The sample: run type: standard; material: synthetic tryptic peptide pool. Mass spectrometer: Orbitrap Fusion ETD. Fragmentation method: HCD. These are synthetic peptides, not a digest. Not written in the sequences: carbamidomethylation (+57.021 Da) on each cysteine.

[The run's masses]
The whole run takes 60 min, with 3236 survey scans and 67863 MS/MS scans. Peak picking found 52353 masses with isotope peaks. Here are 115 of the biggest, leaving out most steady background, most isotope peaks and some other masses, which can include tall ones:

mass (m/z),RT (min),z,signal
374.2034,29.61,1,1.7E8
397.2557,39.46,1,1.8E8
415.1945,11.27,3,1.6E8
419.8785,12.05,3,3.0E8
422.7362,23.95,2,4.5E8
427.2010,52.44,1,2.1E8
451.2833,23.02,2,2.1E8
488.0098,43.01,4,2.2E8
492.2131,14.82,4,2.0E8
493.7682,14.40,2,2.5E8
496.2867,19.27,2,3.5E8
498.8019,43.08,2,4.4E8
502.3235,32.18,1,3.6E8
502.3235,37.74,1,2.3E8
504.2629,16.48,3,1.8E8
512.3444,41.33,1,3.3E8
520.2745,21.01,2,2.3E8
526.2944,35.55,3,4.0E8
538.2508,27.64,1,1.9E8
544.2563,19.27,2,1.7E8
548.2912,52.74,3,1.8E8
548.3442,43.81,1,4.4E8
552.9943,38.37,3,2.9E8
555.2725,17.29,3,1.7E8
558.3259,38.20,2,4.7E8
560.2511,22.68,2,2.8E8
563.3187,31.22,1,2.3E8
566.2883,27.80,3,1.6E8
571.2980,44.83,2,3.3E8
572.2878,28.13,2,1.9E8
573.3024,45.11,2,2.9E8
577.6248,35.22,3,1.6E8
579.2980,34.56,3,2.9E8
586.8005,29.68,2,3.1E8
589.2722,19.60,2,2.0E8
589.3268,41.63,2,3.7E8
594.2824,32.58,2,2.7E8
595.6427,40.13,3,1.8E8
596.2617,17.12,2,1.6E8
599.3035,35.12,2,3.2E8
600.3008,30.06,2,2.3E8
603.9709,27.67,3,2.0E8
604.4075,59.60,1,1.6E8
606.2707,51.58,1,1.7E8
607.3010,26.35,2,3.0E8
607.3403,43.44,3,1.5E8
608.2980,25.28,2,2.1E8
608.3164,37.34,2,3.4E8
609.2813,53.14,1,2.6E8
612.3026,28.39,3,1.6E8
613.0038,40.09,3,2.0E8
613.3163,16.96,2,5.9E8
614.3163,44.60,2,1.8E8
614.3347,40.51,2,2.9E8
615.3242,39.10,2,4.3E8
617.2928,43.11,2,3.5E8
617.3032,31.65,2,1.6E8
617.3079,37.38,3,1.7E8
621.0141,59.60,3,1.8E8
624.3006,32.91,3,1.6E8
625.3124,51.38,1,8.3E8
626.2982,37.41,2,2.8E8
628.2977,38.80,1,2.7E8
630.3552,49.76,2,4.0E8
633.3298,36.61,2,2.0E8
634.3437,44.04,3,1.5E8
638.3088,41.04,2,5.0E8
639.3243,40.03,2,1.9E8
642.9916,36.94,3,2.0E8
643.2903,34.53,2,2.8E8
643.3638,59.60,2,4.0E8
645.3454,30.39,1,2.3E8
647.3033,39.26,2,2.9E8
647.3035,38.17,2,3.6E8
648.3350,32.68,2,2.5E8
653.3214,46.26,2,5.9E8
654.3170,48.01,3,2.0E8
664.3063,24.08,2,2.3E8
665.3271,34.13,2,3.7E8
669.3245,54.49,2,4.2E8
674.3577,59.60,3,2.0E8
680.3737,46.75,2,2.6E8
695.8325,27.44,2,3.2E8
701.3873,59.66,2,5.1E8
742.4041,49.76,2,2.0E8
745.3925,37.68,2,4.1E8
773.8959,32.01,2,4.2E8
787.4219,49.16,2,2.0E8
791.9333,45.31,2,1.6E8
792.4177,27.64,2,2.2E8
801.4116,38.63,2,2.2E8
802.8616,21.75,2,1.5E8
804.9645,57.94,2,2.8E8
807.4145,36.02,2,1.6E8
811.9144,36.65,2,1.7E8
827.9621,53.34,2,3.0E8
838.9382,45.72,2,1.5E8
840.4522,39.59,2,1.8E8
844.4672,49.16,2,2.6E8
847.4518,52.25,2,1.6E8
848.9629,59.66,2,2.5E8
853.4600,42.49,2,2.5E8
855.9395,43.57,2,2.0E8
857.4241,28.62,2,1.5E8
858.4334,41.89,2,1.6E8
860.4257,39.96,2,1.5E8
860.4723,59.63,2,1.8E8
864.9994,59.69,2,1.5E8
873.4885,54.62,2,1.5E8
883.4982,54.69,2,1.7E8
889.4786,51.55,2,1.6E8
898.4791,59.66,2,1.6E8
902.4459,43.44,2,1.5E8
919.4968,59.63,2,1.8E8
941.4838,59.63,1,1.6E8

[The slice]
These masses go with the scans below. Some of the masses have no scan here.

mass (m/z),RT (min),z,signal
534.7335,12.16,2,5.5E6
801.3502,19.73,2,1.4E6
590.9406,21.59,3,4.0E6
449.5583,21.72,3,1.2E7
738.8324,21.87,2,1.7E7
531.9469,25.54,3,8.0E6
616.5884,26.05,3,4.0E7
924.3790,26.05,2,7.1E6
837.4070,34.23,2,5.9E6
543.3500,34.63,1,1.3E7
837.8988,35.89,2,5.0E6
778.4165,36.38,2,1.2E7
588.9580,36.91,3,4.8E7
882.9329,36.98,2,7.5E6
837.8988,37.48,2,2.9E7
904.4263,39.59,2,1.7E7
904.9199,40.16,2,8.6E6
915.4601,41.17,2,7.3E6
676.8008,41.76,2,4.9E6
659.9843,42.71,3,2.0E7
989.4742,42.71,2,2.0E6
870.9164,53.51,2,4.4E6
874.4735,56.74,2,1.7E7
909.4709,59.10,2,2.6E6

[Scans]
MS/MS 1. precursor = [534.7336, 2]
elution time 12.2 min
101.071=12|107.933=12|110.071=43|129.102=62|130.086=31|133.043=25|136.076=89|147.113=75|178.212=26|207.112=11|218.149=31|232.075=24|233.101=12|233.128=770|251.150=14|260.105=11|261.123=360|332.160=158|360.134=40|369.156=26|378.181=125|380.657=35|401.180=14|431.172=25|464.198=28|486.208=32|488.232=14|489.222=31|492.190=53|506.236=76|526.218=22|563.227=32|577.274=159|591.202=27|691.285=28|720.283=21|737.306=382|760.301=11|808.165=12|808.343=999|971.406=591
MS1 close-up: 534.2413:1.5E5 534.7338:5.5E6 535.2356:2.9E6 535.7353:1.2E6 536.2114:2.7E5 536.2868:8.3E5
What it could be:
1. PYACAQCAK (99%)
Ion assignments: 101.071: immonium Q; 129.102: y1-H2O; 130.086: y1-NH3; 133.043: immonium C(cam); 136.076: immonium Y; 147.113: y1; 218.149: y2; 232.075: int(AC); 233.128: a2; 261.123: b2; 332.160: b3; 360.134: int(CAQ); 369.156: y6^2; 378.181: y3; 431.172: int(ACAQ); 464.198: a4; 486.208: y8^2; 488.232: y4-H2O; 492.190: b4; 506.236: y4; 526.218: precursor-NH3^2; 563.227: b5; 577.274: y5; 691.285: b6; 720.283: y6-NH3; 737.306: y6; 808.343: y7; 971.406: y8

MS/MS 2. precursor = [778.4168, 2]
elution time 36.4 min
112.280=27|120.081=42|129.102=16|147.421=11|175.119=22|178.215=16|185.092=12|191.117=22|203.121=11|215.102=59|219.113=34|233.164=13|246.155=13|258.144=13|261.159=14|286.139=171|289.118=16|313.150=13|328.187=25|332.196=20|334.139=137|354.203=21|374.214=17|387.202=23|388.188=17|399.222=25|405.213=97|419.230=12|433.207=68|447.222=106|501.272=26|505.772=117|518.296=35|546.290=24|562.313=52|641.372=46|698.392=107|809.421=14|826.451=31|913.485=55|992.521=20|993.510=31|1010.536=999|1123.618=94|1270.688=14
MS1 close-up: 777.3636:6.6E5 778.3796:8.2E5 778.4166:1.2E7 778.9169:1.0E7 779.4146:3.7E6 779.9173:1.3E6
What it could be:
1. VDAFLPSQGPGLQAR (99%)
Ion assignments: 120.081: immonium F; 175.119: y1; 185.092: int(PS); 191.117: int(AF-CO); 215.102: b2; 219.113: int(AF); 233.164: int(FL-CO); 246.155: y2; 258.144: a3; 261.159: int(FL); 286.139: b3; 313.150: int(PSQ); 332.196: int(AFL); 334.139: int(DAF); 374.214: y3; 405.213: y8-NH3^2; 433.207: b4; 447.222: int(DAFL); 505.772: y10^2; 518.296: a5; 546.290: b5; 562.313: y11^2; 641.372: y6; 698.392: y7; 809.421: y8-NH3; 826.451: y8; 913.485: y9; 992.521: y10-H2O; 993.510: y10-NH3; 1010.536: y10; 1123.618: y11; 1270.688: y12

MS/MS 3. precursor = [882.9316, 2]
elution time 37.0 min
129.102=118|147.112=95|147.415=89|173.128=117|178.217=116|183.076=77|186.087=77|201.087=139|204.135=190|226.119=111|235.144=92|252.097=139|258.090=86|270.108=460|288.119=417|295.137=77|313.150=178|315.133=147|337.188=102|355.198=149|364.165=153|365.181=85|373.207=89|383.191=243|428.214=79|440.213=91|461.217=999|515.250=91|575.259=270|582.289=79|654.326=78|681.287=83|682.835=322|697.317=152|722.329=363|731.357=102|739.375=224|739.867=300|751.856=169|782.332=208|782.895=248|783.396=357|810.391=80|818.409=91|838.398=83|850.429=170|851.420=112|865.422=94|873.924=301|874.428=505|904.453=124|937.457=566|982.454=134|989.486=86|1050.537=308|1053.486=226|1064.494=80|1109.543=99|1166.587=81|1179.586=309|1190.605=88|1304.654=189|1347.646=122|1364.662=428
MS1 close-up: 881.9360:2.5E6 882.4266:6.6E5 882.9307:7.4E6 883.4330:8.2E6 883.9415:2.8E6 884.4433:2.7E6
What it could be:
1. EASIGQELSKFNPCGK (99%)
Ion assignments: 129.102: y1-H2O; 147.112: y1; 183.076: b2-H2O; 186.087: int(GQ); 201.087: b2; 204.135: y2; 258.090: int(PC); 270.108: b3-H2O; 288.119: b3; 315.133: int(GQE); 364.165: y3; 383.191: b4-H2O; 428.214: int(IGQE); 440.213: b5-H2O; 461.217: y4; 575.259: y5; 654.326: y11^2; 682.835: y12^2; 697.317: b7-H2O; 722.329: y6; 739.375: y13^2; 739.867: y13^2 M+1; 782.895: y14^2; 783.396: y14^2 M+1; 810.391: b8-H2O; 818.409: y15^2; 850.429: y7; 851.420: y7 M+1; 873.924: precursor-H2O^2; 874.428: precursor-NH3^2; 937.457: y8; 1050.537: y9; 1179.586: y10; 1190.605: b11; 1304.654: b12; 1347.646: y12-NH3; 1364.662: y12

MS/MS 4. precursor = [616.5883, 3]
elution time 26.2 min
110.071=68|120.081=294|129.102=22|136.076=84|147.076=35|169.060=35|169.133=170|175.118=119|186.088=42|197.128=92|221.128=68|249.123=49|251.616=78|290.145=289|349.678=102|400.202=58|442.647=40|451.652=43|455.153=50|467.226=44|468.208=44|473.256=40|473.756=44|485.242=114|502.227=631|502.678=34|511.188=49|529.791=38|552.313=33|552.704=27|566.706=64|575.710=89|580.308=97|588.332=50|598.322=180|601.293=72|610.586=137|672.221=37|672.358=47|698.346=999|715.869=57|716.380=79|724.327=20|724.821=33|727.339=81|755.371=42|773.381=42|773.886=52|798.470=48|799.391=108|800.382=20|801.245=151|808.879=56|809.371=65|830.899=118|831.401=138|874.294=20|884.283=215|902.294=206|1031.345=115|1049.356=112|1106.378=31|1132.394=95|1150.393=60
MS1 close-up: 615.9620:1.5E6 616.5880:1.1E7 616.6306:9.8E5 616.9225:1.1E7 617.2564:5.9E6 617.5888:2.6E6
What it could be:
1. DDSHCGETFTPVPDDR (99%)
Ion assignments: 110.071: immonium H; 120.081: immonium F; 169.133: int(PV-CO); 175.118: y1; 197.128: int(PV); 221.128: int(TF-CO); 249.123: int(TF); 251.616: y4^2; 290.145: y2; 349.678: y6^2; 400.202: y7^2; 442.647: b8-H2O^2; 451.652: b8^2; 455.153: b4; 502.227: y4; 566.706: b10-H2O^2; 575.710: b10^2; 601.293: y5; 610.586: precursor-H2O^3; 698.346: y6; 799.391: y7; 800.382: y7 M+1; 801.245: b7; 874.294: a8; 884.283: b8-H2O; 902.294: b8; 1031.345: b9-H2O; 1049.356: b9; 1132.394: b10-H2O; 1150.393: b10

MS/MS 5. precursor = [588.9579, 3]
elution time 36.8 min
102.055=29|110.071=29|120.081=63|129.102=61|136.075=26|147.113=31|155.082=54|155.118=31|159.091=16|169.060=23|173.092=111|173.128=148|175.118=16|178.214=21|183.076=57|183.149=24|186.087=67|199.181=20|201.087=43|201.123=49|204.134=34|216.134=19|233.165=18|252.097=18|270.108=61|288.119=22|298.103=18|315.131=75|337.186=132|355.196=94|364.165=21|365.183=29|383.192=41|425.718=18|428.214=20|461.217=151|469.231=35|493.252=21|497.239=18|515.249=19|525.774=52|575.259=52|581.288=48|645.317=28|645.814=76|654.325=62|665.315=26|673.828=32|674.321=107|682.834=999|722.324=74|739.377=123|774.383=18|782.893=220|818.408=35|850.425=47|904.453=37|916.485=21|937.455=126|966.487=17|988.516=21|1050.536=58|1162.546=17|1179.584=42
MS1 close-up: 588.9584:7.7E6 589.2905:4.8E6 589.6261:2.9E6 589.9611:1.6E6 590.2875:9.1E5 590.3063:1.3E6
The same neutral mass as scan 3, at another charge and at about the same time. Shared peaks include scan 3's y8, y9, y10, y11^2, y12^2, y13^2, y14^2 and y15^2.
What it could be:
1. EASIGQELSKFNPCGK (99%)
Ion assignments: 102.055: a1; 120.081: immonium F; 129.102: y1-H2O; 147.113: y1; 173.092: a2; 173.128: int(SI-CO); 183.076: b2-H2O; 186.087: int(GQ); 201.087: b2; 201.123: int(SI); 204.134: y2; 216.134: int(SK); 270.108: b3-H2O; 288.119: b3; 315.131: int(GQE); 364.165: y3; 383.192: b4-H2O; 425.718: y7^2; 428.214: int(IGQE); 461.217: y4; 469.231: y8^2; 493.252: y13^3; 525.774: y9^2; 575.259: y5; 581.288: y10-H2O^2; 645.317: y11-H2O^2; 645.814: y11-NH3^2; 654.325: y11^2; 673.828: y12-H2O^2; 674.321: y12-NH3^2; 682.834: y12^2; 722.324: y6; 739.377: y13^2; 774.383: y14-NH3^2; 782.893: y14^2; 818.408: y15^2; 850.425: y7; 937.455: y8; 1050.536: y9; 1162.546: y10-NH3; 1179.584: y10

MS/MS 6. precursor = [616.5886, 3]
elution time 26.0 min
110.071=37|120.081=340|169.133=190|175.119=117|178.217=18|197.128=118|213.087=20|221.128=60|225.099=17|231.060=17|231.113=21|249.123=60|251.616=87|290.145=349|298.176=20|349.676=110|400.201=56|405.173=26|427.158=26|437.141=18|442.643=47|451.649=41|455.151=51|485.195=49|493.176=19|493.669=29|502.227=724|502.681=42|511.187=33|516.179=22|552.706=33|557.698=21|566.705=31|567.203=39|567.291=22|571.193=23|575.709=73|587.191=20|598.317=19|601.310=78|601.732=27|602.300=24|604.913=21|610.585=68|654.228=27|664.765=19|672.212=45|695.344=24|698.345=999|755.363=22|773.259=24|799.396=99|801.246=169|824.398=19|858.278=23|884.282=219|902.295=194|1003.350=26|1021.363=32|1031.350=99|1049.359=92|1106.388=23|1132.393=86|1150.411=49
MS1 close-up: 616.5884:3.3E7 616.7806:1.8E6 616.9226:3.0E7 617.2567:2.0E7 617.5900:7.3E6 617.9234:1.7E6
Same precursor as scan 4 and at about the same time. Shared peaks include that scan's y1, y2, y4, y4^2, y6, y6^2, y7 and y7^2.
What it could be:
1. DDSHCGETFTPVPDDR (99%)
Ion assignments: 110.071: immonium H; 120.081: immonium F; 169.133: int(PV-CO); 175.119: y1; 197.128: int(PV); 213.087: int(PD); 221.128: int(TF-CO); 225.099: int(SH); 231.060: b2; 231.113: int(TF-H2O); 249.123: int(TF); 251.616: y4^2; 290.145: y2; 298.176: int(TPV); 349.676: y6^2; 400.201: y7^2; 405.173: y3; 427.158: a4; 437.141: b4-H2O; 442.643: b8-H2O^2; 451.649: b8^2; 455.151: b4; 485.195: y4-NH3; 502.227: y4; 516.179: b9-H2O^2; 566.705: b10-H2O^2; 567.203: b10-H2O^2 M+1; 575.709: b10^2; 610.585: precursor-H2O^3; 664.765: b12-H2O^2; 672.212: b6; 698.345: y6; 773.259: a7; 799.396: y7; 801.246: b7; 884.282: b8-H2O; 902.295: b8; 1021.363: a9; 1031.350: b9-H2O; 1049.359: b9; 1132.393: b10-H2O; 1150.411: b10

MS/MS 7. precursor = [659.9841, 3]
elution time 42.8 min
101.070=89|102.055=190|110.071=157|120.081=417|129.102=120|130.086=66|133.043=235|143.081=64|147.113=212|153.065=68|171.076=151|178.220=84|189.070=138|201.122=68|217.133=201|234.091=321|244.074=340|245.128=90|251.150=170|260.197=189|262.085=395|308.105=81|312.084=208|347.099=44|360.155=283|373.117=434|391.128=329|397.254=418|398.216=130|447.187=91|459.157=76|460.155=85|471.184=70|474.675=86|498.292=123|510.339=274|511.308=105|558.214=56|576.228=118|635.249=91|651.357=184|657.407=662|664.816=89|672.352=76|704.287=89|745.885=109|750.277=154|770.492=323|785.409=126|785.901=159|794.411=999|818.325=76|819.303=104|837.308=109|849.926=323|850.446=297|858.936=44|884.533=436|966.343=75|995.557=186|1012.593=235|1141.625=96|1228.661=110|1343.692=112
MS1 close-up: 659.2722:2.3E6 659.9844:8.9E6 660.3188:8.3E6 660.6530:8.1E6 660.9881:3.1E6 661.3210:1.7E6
What it could be:
1. CTEPFDSEQNLFLHIK (99%)
Ion assignments: 101.070: immonium Q; 102.055: immonium E; 110.071: immonium H; 120.081: immonium F; 129.102: y1-H2O; 130.086: y1-NH3; 133.043: a1; 147.113: y1; 217.133: int(PF-CO); 234.091: a2; 244.074: b2-H2O; 245.128: int(PF); 251.150: int(LH); 260.197: y2; 262.085: b2; 360.155: int(PFD); 373.117: b3-H2O; 391.128: b3; 397.254: y3; 398.216: int(FLH); 447.187: int(PFDS); 498.292: y8-NH3^2; 510.339: y4; 511.308: int(LFLH); 576.228: int(PFDSE); 635.249: b5; 657.407: y5; 672.352: y11^2; 704.287: int(PFDSEQ); 745.885: y12^2; 750.277: b6; 770.492: y6; 785.409: y13-H2O^2; 785.901: y13-NH3^2; 794.411: y13^2; 819.303: b7-H2O; 837.308: b7; 849.926: y14-H2O^2; 858.936: y14^2; 884.533: y7; 966.343: b8; 1012.593: y8; 1141.625: y9; 1228.661: y10; 1343.692: y11

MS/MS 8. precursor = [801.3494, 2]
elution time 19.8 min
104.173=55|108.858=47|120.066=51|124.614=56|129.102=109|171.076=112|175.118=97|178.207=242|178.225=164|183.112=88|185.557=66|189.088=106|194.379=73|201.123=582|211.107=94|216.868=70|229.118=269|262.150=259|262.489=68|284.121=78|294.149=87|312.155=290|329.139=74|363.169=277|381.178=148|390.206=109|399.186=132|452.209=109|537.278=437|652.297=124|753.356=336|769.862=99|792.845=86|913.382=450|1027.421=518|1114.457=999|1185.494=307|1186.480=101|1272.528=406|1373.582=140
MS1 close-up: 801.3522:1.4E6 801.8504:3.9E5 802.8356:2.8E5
What it could be:
1. EVTSASNCTDFQSR (99%)
Ion assignments: 171.076: int(TS-H2O); 175.118: y1; 189.088: int(TS); 201.123: a2; 211.107: b2-H2O; 229.118: b2; 262.150: y2; 312.155: b3-H2O; 363.169: int(FQS); 390.206: y3; 399.186: b4-H2O; 537.278: y4; 652.297: y5; 753.356: y6; 913.382: y7; 1027.421: y8; 1114.457: y9; 1185.494: y10; 1186.480: y10 M+1; 1272.528: y11; 1373.582: y12

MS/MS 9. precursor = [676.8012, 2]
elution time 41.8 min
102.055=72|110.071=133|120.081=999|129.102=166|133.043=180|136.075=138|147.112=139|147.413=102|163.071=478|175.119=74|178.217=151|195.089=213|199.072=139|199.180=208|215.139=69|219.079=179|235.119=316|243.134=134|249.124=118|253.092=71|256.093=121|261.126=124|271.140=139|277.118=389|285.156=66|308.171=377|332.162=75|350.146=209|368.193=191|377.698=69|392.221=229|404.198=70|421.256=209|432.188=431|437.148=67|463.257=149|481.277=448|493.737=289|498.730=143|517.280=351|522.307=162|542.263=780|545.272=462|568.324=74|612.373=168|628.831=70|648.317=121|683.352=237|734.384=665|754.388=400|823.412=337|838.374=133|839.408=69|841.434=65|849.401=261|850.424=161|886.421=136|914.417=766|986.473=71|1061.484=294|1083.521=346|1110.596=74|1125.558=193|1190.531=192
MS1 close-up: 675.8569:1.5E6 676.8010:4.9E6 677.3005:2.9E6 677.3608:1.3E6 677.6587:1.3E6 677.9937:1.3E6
What it could be:
1. GHLIFDACFESG (99%)
Ion assignments: 102.055: immonium E; 110.071: immonium H; 120.081: immonium F; 133.043: immonium C(cam); 163.071: y2; 195.089: b2; 308.171: b3; 377.698: b7^2; 421.256: b4; 437.148: int(CFE); 568.324: b5; 683.352: b6; 754.388: b7; 886.421: a8; 914.417: b8; 1061.484: b9; 1190.531: b10

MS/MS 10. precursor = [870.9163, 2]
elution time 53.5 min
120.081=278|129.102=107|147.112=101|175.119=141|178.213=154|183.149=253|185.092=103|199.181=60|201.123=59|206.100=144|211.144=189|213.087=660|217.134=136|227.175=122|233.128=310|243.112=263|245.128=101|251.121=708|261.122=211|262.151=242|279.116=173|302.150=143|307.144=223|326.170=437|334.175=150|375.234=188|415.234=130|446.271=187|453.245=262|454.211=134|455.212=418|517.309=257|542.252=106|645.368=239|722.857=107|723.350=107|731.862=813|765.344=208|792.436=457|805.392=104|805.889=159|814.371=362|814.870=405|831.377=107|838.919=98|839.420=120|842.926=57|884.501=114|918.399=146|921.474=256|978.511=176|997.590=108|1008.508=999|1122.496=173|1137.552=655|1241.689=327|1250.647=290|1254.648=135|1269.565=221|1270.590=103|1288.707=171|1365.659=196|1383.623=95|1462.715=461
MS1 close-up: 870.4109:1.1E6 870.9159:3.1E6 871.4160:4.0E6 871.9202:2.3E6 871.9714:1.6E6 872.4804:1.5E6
What it could be:
1. MFPDLESEFQAAISR (99%)
Ion assignments: 120.081: immonium F; 175.119: y1; 185.092: int(PD-CO); 201.123: int(IS); 213.087: int(PD); 217.134: int(FP-CO); 245.128: int(FP); 251.121: a2; 262.151: y2; 279.116: b2; 326.170: int(PDL); 375.234: y3; 446.271: y4; 455.212: int(PDLE); 517.309: y5; 542.252: int(PDLES); 645.368: y6; 722.857: y13-H2O^2; 723.350: y13-NH3^2; 731.862: y13^2; 792.436: y7; 805.392: y14^2; 805.889: y14^2 M+1; 921.474: y8; 1008.508: y9; 1137.552: y10; 1250.647: y11; 1365.659: y12; 1462.715: y13

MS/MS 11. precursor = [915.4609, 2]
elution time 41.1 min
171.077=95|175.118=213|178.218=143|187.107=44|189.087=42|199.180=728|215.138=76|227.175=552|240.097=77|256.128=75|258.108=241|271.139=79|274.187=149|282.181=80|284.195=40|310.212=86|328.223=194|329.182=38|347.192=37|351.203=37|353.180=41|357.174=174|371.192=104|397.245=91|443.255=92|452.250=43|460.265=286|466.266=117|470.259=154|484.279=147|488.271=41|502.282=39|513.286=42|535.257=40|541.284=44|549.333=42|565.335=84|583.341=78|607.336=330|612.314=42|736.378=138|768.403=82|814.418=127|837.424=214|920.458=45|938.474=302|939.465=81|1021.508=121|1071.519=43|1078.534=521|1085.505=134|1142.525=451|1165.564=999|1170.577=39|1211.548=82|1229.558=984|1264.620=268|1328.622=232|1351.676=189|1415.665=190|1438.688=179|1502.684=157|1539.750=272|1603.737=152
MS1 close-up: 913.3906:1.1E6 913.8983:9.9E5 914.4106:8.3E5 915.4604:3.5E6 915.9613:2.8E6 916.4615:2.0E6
What it could be:
1. IITSSVSGM(ox)TTEFWVR (99%)
Ion assignments: 171.077: int(TS-H2O); 175.118: y1; 187.107: int(SV); 189.087: int(TS); 199.180: a2; 215.138: int(IT); 227.175: b2; 274.187: y2; 310.212: b3-H2O; 328.223: b3; 397.245: b4-H2O; 460.265: y3; 484.279: b5-H2O; 502.282: b5; 583.341: b6-H2O; 607.336: y4; 736.378: y5; 837.424: y6; 920.458: y7-H2O; 938.474: y7; 939.465: y7 M+1; 1021.508: y8-CH4SO; 1078.534: y9-CH4SO; 1085.505: y8; 1142.525: y9; 1165.564: y10-CH4SO; 1211.548: y10-H2O; 1229.558: y10; 1264.620: y11-CH4SO; 1328.622: y11; 1351.676: y12-CH4SO; 1415.665: y12; 1438.688: y13-CH4SO; 1502.684: y13; 1539.750: y14-CH4SO; 1603.737: y14

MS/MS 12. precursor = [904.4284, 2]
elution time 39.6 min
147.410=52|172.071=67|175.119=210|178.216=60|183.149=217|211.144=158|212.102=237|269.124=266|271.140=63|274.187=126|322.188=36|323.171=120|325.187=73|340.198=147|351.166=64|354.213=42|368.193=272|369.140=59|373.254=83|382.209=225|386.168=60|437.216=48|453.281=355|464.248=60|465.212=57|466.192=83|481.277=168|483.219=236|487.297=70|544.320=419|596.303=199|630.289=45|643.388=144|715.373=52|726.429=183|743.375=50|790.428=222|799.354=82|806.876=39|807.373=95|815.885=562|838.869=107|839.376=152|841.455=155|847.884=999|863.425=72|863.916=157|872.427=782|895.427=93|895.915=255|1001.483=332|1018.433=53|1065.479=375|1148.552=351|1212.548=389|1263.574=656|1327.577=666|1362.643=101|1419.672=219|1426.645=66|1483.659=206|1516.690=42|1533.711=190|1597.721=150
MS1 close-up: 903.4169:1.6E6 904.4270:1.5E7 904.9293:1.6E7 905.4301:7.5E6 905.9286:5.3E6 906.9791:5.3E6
What it could be:
1. LPNGVDFCDM(ox)VGNVVR (99%)
Ion assignments: 172.071: int(NG); 175.119: y1; 183.149: a2; 211.144: b2; 212.102: int(PN); 269.124: int(PNG); 271.140: int(NGV); 274.187: y2; 325.187: b3; 354.213: a4; 368.193: int(PNGV); 373.254: y3; 382.209: b4; 386.168: int(NGVD); 453.281: a5; 464.248: b5-NH3; 481.277: b5; 483.219: int(PNGVD); 487.297: y4; 544.320: y5; 596.303: b6; 630.289: int(PNGVDF); 643.388: y6; 715.373: a7; 726.429: y7-CH4SO; 743.375: b7; 790.428: y7; 799.354: y14^2; 815.885: y15-CH4SO^2; 839.376: y15-NH3^2; 841.455: y8-CH4SO; 847.884: y15^2; 872.427: precursor-CH4SO^2; 895.427: precursor-H2O^2; 895.915: precursor-NH3^2; 1001.483: y9-CH4SO; 1018.433: b9; 1065.479: y9; 1148.552: y10-CH4SO; 1212.548: y10; 1263.574: y11-CH4SO; 1327.577: y11; 1362.643: y12-CH4SO; 1419.672: y13-CH4SO; 1426.645: y12; 1483.659: y13; 1533.711: y14-CH4SO; 1597.721: y14

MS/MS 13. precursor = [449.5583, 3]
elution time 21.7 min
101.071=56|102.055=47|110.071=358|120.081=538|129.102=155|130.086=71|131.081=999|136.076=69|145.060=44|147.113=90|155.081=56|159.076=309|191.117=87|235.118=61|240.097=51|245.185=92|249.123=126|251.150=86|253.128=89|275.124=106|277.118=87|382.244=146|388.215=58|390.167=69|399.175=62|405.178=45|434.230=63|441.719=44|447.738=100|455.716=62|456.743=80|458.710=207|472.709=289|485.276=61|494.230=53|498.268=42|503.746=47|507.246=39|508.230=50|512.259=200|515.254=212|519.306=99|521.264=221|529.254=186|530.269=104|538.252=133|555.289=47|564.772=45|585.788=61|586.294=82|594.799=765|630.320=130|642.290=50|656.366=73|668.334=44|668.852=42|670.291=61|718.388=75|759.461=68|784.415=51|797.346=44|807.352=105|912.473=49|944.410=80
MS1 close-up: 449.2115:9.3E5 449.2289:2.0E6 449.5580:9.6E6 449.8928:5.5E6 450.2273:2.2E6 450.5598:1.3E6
What it could be:
1. SAFEQQHHHLL (99%)
Ion assignments: 101.071: immonium Q; 102.055: immonium E; 110.071: immonium H; 120.081: immonium F; 131.081: a2; 159.076: b2; 245.185: y2; 249.123: int(FE-CO); 251.150: int(HL); 275.124: int(HH); 277.118: int(FE); 382.244: y3; 388.215: int(HHL); 405.178: int(FEQ); 456.743: y7^2; 512.259: y8-H2O^2; 519.306: y4; 521.264: y8^2; 585.788: y9-H2O^2; 586.294: y9-NH3^2; 594.799: y9^2; 630.320: y10^2; 656.366: y5; 784.415: y6; 912.473: y7

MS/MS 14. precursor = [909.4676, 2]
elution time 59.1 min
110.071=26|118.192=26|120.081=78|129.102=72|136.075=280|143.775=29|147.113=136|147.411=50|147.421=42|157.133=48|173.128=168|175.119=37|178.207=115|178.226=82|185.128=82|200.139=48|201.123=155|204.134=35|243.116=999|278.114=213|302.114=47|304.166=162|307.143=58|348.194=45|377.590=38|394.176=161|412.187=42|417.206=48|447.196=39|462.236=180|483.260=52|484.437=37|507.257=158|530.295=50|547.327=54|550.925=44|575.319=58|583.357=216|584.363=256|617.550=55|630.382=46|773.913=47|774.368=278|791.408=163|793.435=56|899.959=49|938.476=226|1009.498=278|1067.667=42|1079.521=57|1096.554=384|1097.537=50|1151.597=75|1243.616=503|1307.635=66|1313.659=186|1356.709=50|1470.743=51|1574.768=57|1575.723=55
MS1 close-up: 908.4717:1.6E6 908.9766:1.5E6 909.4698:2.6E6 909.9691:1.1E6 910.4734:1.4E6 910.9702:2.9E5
What it could be:
1. ALYNIFSAFGNILSCK (99%)
Ion assignments: 120.081: immonium F; 129.102: y1-H2O; 136.075: immonium Y; 147.113: y1; 157.133: a2; 173.128: int(LS-CO); 185.128: b2; 201.123: int(LS); 278.114: int(YN); 307.143: y2; 348.194: b3; 394.176: y3; 462.236: b4; 507.257: y4; 547.327: a5; 575.319: b5; 791.408: y7; 938.476: y8; 1079.521: y10-NH3; 1096.554: y10; 1243.616: y11; 1356.709: y12; 1470.743: y13

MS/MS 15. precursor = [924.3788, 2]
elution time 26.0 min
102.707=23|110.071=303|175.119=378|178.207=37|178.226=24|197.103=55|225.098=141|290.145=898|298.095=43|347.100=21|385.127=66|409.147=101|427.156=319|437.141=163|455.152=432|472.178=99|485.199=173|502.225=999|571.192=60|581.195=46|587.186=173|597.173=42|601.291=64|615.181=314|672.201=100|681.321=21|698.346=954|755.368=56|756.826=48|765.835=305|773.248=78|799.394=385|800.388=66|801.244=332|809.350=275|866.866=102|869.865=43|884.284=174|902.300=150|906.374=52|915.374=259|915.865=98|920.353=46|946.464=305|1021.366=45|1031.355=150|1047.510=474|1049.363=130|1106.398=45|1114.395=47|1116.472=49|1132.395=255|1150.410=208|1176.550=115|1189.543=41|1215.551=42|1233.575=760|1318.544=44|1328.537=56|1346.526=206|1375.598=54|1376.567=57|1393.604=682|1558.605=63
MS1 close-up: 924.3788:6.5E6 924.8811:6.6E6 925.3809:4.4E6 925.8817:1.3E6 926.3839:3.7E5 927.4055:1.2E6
Same neutral mass as scan 4, in a different charge state and at about the same time. Recurring here: that scan's b9, b10, y1, y2, y4, y5, y6 and y7.
What it could be:
1. DDSHCGETFTPVPDDR (99%)
Ion assignments: 110.071: immonium H; 175.119: y1; 197.103: int(SH-CO); 225.098: int(SH); 290.145: y2; 298.095: int(HC); 347.100: int(CGE); 385.127: int(SHC); 427.156: a4; 437.141: b4-H2O; 455.152: b4; 485.199: y4-NH3; 502.225: y4; 587.186: a5; 597.173: b5-H2O; 601.291: y5; 615.181: b5; 672.201: b6; 681.321: y6-NH3; 698.346: y6; 756.826: y13-H2O^2; 765.835: y13^2; 773.248: a7; 799.394: y7; 800.388: y7 M+1; 801.244: b7; 809.350: y14^2; 866.866: y15^2; 884.284: b8-H2O; 902.300: b8; 915.374: precursor-H2O^2; 915.865: precursor-NH3^2; 946.464: y8; 1021.366: a9; 1031.355: b9-H2O; 1047.510: y9; 1049.363: b9; 1132.395: b10-H2O; 1150.410: b10; 1176.550: y10; 1233.575: y11; 1318.544: a12; 1346.526: b12; 1375.598: y12-H2O; 1376.567: y12-NH3; 1393.604: y12; 1558.605: b14

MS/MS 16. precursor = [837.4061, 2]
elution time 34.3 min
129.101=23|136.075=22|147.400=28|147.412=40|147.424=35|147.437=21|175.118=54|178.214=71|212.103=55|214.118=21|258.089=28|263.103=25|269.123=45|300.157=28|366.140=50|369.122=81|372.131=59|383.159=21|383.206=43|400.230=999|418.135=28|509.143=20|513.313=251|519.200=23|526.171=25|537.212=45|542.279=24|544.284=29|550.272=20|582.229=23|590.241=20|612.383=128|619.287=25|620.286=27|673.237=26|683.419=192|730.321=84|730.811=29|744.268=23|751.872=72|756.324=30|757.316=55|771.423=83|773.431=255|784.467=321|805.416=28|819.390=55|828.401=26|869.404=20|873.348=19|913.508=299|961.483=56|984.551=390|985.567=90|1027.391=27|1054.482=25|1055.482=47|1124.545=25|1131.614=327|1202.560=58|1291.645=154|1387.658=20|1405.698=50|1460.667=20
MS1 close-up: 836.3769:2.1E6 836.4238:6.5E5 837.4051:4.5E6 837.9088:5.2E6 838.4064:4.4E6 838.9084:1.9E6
What it could be:
1. NGPNCFAETAVIPAGR (99%)
Ion assignments: 175.118: y1; 212.103: int(PN); 269.123: b3; 366.140: b4-NH3; 372.131: int(PNC); 383.206: y4-NH3; 400.230: y4; 513.313: y5; 519.200: int(PNCF); 526.171: b5-NH3; 590.241: int(PNCFA); 612.383: y6; 673.237: b6-NH3; 683.419: y7; 751.872: y14^2; 784.467: y8; 828.401: precursor-H2O^2; 913.508: y9; 984.551: y10; 985.567: y10 M+1; 1131.614: y11; 1291.645: y12; 1405.698: y13

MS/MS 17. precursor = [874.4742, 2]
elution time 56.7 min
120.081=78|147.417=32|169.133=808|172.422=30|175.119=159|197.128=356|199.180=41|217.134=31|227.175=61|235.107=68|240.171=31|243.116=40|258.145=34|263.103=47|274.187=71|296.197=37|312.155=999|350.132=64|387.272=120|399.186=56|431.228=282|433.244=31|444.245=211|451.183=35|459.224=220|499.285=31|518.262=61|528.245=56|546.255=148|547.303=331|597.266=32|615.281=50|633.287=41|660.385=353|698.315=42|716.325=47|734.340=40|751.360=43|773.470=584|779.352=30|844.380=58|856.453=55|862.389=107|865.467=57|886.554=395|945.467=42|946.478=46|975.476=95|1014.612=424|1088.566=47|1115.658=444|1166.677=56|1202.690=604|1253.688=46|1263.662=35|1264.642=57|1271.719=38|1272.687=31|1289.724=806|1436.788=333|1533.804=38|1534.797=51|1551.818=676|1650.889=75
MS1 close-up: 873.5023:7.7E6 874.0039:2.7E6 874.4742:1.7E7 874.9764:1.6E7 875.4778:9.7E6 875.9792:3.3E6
What it could be:
1. PVDFSSTQILLCLVR (99%)
Ion assignments: 120.081: immonium F; 169.133: a2; 175.119: y1; 197.128: b2; 199.180: int(IL-CO); 227.175: int(IL); 235.107: int(FS); 263.103: int(DF); 274.187: y2; 312.155: b3; 350.132: int(DFS); 387.272: y3; 431.228: a4; 459.224: b4; 518.262: a5; 528.245: b5-H2O; 546.255: b5; 547.303: y4; 615.281: b6-H2O; 633.287: b6; 660.385: y5; 716.325: b7-H2O; 734.340: b7; 773.470: y6; 844.380: b8-H2O; 862.389: b8; 865.467: precursor-H2O^2; 886.554: y7; 975.476: b9; 1014.612: y8; 1088.566: b10; 1115.658: y9; 1202.690: y10; 1271.719: y11-H2O; 1272.687: y11-NH3; 1289.724: y11; 1436.788: y12; 1533.804: y13-H2O; 1534.797: y13-NH3; 1551.818: y13; 1650.889: y14

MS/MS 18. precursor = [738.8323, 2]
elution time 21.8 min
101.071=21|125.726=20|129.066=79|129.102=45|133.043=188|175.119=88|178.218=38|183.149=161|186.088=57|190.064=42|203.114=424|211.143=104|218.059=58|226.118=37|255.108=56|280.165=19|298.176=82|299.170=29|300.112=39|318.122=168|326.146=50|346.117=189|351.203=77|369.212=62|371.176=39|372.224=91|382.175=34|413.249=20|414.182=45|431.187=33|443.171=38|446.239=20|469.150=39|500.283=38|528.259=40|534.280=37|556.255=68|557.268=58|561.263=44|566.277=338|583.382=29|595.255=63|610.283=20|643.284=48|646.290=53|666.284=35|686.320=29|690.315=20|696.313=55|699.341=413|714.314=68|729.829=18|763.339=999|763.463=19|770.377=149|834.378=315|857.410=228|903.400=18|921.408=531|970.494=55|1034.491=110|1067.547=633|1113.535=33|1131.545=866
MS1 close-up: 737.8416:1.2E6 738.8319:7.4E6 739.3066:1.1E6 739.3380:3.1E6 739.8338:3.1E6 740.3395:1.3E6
What it could be:
1. GQCPLSAPAGTM(ox)DR (99%)
Ion assignments: 101.071: immonium Q; 129.066: int(AG); 133.043: immonium C(cam); 175.119: y1; 183.149: int(PL-CO); 186.088: b2; 211.143: int(PL); 226.118: int(PAG); 280.165: int(PLS-H2O); 298.176: int(PLS); 318.122: a3; 346.117: b3; 369.212: int(PLSA); 371.176: int(CPL); 382.175: y7^2; 443.171: b4; 528.259: a5; 534.280: y11-CH4SO^2; 556.255: b5; 557.268: y11-H2O^2; 566.277: y11^2; 595.255: y5; 643.284: b6; 646.290: y12^2; 666.284: y6; 686.320: a7; 696.313: b7-H2O; 699.341: y7-CH4SO; 714.314: b7; 729.829: precursor-H2O^2; 763.339: y7; 770.377: y8-CH4SO; 834.378: y8; 857.410: y9-CH4SO; 903.400: y9-H2O; 921.408: y9; 970.494: y10-CH4SO; 1034.491: y10; 1067.547: y11-CH4SO; 1113.535: y11-H2O; 1131.545: y11

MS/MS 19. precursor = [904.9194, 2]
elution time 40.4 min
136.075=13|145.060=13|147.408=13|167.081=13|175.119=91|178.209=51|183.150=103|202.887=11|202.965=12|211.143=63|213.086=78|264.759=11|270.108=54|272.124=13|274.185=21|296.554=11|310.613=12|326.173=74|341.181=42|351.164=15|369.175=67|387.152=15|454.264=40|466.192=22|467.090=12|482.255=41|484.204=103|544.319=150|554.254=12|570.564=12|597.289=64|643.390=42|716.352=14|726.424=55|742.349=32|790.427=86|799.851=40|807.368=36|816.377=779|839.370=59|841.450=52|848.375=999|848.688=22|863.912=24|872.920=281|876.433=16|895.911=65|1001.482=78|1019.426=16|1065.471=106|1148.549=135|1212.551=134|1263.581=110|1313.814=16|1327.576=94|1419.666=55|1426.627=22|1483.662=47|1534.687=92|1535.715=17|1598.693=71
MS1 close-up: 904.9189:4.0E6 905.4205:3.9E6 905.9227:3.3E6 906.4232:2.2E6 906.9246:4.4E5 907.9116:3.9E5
Relative to scan 12, the neutral mass is about 0.98 Da heavier. Recurring here: that scan's y5, y6, y7, y9, y10, y11, y12 and y13. Moved by the same mass: that scan's b3 to 326.173, b5 to 482.255, b6 to 597.289, b9 to 1019.426, y14 to 1598.693.
What it could be:
1. LPN(deam)GVDFCDM(ox)VGNVVR (99%)
Ion assignments: 175.119: y1; 183.150: a2; 211.143: b2; 213.086: int(PN(deam)); 270.108: int(PN(deam)G); 272.124: int(N(deam)GV); 274.185: y2; 326.173: b3; 369.175: int(PN(deam)GV); 387.152: int(N(deam)GVD); 454.264: a5; 482.255: b5; 484.204: int(PN(deam)GVD); 544.319: y5; 597.289: b6; 643.390: y6; 726.424: y7-CH4SO; 742.349: y13^2; 790.427: y7; 799.851: y14^2; 816.377: y15-CH4SO^2; 839.370: y15-H2O^2; 841.450: y8-CH4SO; 848.375: y15^2; 872.920: precursor-CH4SO^2; 895.911: precursor-H2O^2; 1001.482: y9-CH4SO; 1019.426: b9; 1065.471: y9; 1148.549: y10-CH4SO; 1212.551: y10; 1263.581: y11-CH4SO; 1327.576: y11; 1419.666: y13-CH4SO; 1426.627: y12; 1483.662: y13; 1534.687: y14-CH4SO; 1535.715: y14-CH4SO M+1; 1598.693: y14

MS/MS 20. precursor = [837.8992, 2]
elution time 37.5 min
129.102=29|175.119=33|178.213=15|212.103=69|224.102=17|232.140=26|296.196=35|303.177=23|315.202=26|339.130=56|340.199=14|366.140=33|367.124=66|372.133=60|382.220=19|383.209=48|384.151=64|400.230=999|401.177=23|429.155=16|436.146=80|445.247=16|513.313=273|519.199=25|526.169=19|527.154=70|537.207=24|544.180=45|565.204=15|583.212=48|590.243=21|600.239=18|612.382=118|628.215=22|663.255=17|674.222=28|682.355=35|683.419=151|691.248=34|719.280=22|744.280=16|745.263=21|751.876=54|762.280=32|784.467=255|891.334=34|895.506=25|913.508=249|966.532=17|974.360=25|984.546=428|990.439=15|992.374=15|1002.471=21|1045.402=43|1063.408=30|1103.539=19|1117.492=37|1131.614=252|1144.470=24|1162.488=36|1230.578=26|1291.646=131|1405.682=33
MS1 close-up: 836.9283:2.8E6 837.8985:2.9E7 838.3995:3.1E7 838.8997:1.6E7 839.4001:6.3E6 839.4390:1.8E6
Relative to scan 16, this peptide measures about 0.99 Da heavier. Shared peaks include scan 16's y7, y8, y9, y10, y11, y12, y13 and y14^2.
What it could be:
1. N(deam)GPNCFAETAVIPAGR (98%)
Ion assignments: 175.119: y1; 212.103: int(PN); 232.140: y2; 303.177: y3; 366.140: b4-H2O; 367.124: b4-NH3; 372.133: int(PNC); 382.220: y4-H2O; 384.151: b4; 400.230: y4; 429.155: int(GPNC); 513.313: y5; 519.199: int(PNCF); 526.169: b5-H2O; 527.154: b5-NH3; 544.180: b5; 590.243: int(PNCFA); 612.382: y6; 663.255: a6; 674.222: b6-NH3; 683.419: y7; 691.248: b6; 719.280: int(PNCFAE); 744.280: b7-H2O; 745.263: b7-NH3; 751.876: y14^2; 762.280: b7; 784.467: y8; 891.334: b8; 895.506: y9-H2O; 913.508: y9; 966.532: y10-H2O; 974.360: b9-H2O; 984.546: y10; 992.374: b9; 1045.402: b10-H2O; 1063.408: b10; 1131.614: y11; 1144.470: b11-H2O; 1162.488: b11; 1291.646: y12; 1405.682: y13

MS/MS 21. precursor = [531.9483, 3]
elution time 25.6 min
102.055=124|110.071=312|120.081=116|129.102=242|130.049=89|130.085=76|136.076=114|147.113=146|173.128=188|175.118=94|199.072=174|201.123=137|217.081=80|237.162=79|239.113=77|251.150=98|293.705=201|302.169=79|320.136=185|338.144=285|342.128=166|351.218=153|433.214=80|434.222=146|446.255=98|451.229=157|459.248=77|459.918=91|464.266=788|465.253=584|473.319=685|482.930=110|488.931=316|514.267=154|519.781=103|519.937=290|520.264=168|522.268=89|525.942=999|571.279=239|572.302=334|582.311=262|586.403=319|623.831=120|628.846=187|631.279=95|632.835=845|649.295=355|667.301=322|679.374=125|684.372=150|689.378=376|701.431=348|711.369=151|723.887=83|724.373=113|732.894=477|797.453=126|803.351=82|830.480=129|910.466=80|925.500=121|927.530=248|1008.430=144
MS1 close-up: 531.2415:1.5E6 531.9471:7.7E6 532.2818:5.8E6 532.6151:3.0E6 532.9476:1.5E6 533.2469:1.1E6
What it could be:
1. EAHISEPEDLGKIR (99%)
Ion assignments: 102.055: a1; 110.071: immonium H; 173.128: int(IS-CO); 175.118: y1; 199.072: int(SE-H2O); 201.123: int(IS); 217.081: int(SE); 237.162: y4^2; 251.150: int(HI); 293.705: y5^2; 320.136: b3-H2O; 338.144: b3; 342.128: int(PED); 351.218: y6^2; 433.214: b4-H2O; 451.229: b4; 464.266: y8^2; 465.253: y12^3; 473.319: y4; 488.931: y13^3; 519.781: y9-H2O^2; 525.942: precursor-H2O^3; 572.302: y10^2; 586.403: y5; 628.846: y11^2; 649.295: b6-H2O; 667.301: b6; 701.431: y6; 723.887: y13-H2O^2; 724.373: y13-NH3^2; 732.894: y13^2; 830.480: y7; 927.530: y8; 1008.430: b9

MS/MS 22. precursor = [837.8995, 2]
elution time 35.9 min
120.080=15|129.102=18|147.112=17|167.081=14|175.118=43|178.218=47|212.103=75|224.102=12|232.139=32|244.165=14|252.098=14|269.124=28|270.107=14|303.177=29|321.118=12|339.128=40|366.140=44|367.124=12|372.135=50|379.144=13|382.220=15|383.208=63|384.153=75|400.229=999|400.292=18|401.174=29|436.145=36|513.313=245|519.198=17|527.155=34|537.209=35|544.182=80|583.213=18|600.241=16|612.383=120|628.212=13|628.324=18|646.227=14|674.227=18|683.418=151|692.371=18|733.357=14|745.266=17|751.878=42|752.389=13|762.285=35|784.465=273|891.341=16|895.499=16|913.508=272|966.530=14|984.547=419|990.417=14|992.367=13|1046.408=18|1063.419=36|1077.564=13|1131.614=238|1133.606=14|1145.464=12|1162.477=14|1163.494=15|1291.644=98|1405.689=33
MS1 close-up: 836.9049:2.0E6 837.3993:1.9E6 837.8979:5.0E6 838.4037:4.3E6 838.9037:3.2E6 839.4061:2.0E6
The same precursor as scan 20, but 2 min earlier. Shared peaks include that scan's y7, y8, y9, y10, y11, y12, y13 and y14^2.
What it could be:
1. N(deam)GPNCFAETAVIPAGR (98%)
Ion assignments: 120.080: immonium F; 175.118: y1; 212.103: int(PN); 232.139: y2; 252.098: b3-H2O; 269.124: int(GPN); 270.107: b3; 303.177: y3; 366.140: b4-H2O; 367.124: b4-NH3; 372.135: int(PNC); 379.144: int(CFA); 382.220: y4-H2O; 383.208: y4-NH3; 384.153: b4; 400.229: y4; 513.313: y5; 519.198: int(PNCF); 527.155: b5-NH3; 544.182: b5; 612.383: y6; 674.227: b6-NH3; 683.418: y7; 745.266: b7-NH3; 751.878: y14^2; 752.389: y14^2 M+1; 762.285: b7; 784.465: y8; 895.499: y9-H2O; 913.508: y9; 966.530: y10-H2O; 984.547: y10; 992.367: b9; 1063.419: b10; 1131.614: y11; 1145.464: b11-NH3; 1162.477: b11; 1163.494: b11 M+1; 1291.644: y12; 1405.689: y13

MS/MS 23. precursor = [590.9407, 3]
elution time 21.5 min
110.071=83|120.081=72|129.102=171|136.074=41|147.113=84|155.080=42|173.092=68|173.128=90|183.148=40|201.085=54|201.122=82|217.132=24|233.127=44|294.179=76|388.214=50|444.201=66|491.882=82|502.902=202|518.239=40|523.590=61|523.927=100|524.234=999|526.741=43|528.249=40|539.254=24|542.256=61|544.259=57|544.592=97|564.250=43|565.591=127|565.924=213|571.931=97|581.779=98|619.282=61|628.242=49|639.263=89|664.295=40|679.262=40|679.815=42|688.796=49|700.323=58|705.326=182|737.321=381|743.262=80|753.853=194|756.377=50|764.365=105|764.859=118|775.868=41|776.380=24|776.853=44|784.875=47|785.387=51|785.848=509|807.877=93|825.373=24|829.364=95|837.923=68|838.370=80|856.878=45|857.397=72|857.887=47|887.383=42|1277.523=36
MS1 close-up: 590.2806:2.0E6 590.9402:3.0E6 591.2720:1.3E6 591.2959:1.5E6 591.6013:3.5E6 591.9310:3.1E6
What it could be:
1. ISPPVSTSMKDSSCM(ox)K (98%)
Ion assignments: 129.102: y1-H2O; 147.113: y1; 173.128: a2; 201.122: b2; 294.179: int(PPV); 491.882: y13^3; 524.234: y14^3; 564.250: y5-CH4SO; 628.242: y5; 639.263: y11^2; 679.262: y6-CH4SO; 688.796: y12^2; 705.326: y13-CH4SO^2; 737.321: y13^2; 743.262: y6; 753.853: y14-CH4SO^2; 785.848: y14^2; 829.364: y15^2; 1277.523: y11

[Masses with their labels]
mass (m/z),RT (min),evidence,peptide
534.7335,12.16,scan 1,PYACAQCAK
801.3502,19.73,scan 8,EVTSASNCTDFQSR
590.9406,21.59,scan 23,ISPPVSTSMKDSSCM(ox)K
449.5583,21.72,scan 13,SAFEQQHHHLL
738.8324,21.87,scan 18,GQCPLSAPAGTM(ox)DR
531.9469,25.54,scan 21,EAHISEPEDLGKIR
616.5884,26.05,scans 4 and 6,DDSHCGETFTPVPDDR
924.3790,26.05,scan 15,DDSHCGETFTPVPDDR
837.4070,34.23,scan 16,NGPNCFAETAVIPAGR
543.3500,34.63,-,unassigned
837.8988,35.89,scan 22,N(deam)GPNCFAETAVIPAGR
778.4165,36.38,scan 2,VDAFLPSQGPGLQAR
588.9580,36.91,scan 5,EASIGQELSKFNPCGK
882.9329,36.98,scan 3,EASIGQELSKFNPCGK
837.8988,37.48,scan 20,N(deam)GPNCFAETAVIPAGR
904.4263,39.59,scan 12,LPNGVDFCDM(ox)VGNVVR
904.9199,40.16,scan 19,LPN(deam)GVDFCDM(ox)VGNVVR
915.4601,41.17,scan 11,IITSSVSGM(ox)TTEFWVR
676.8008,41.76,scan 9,GHLIFDACFESG
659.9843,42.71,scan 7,CTEPFDSEQNLFLHIK
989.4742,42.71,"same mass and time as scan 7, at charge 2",CTEPFDSEQNLFLHIK
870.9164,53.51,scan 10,MFPDLESEFQAAISR
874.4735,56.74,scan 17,PVDFSSTQILLCLVR
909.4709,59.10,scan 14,ALYNIFSAFGNILSCK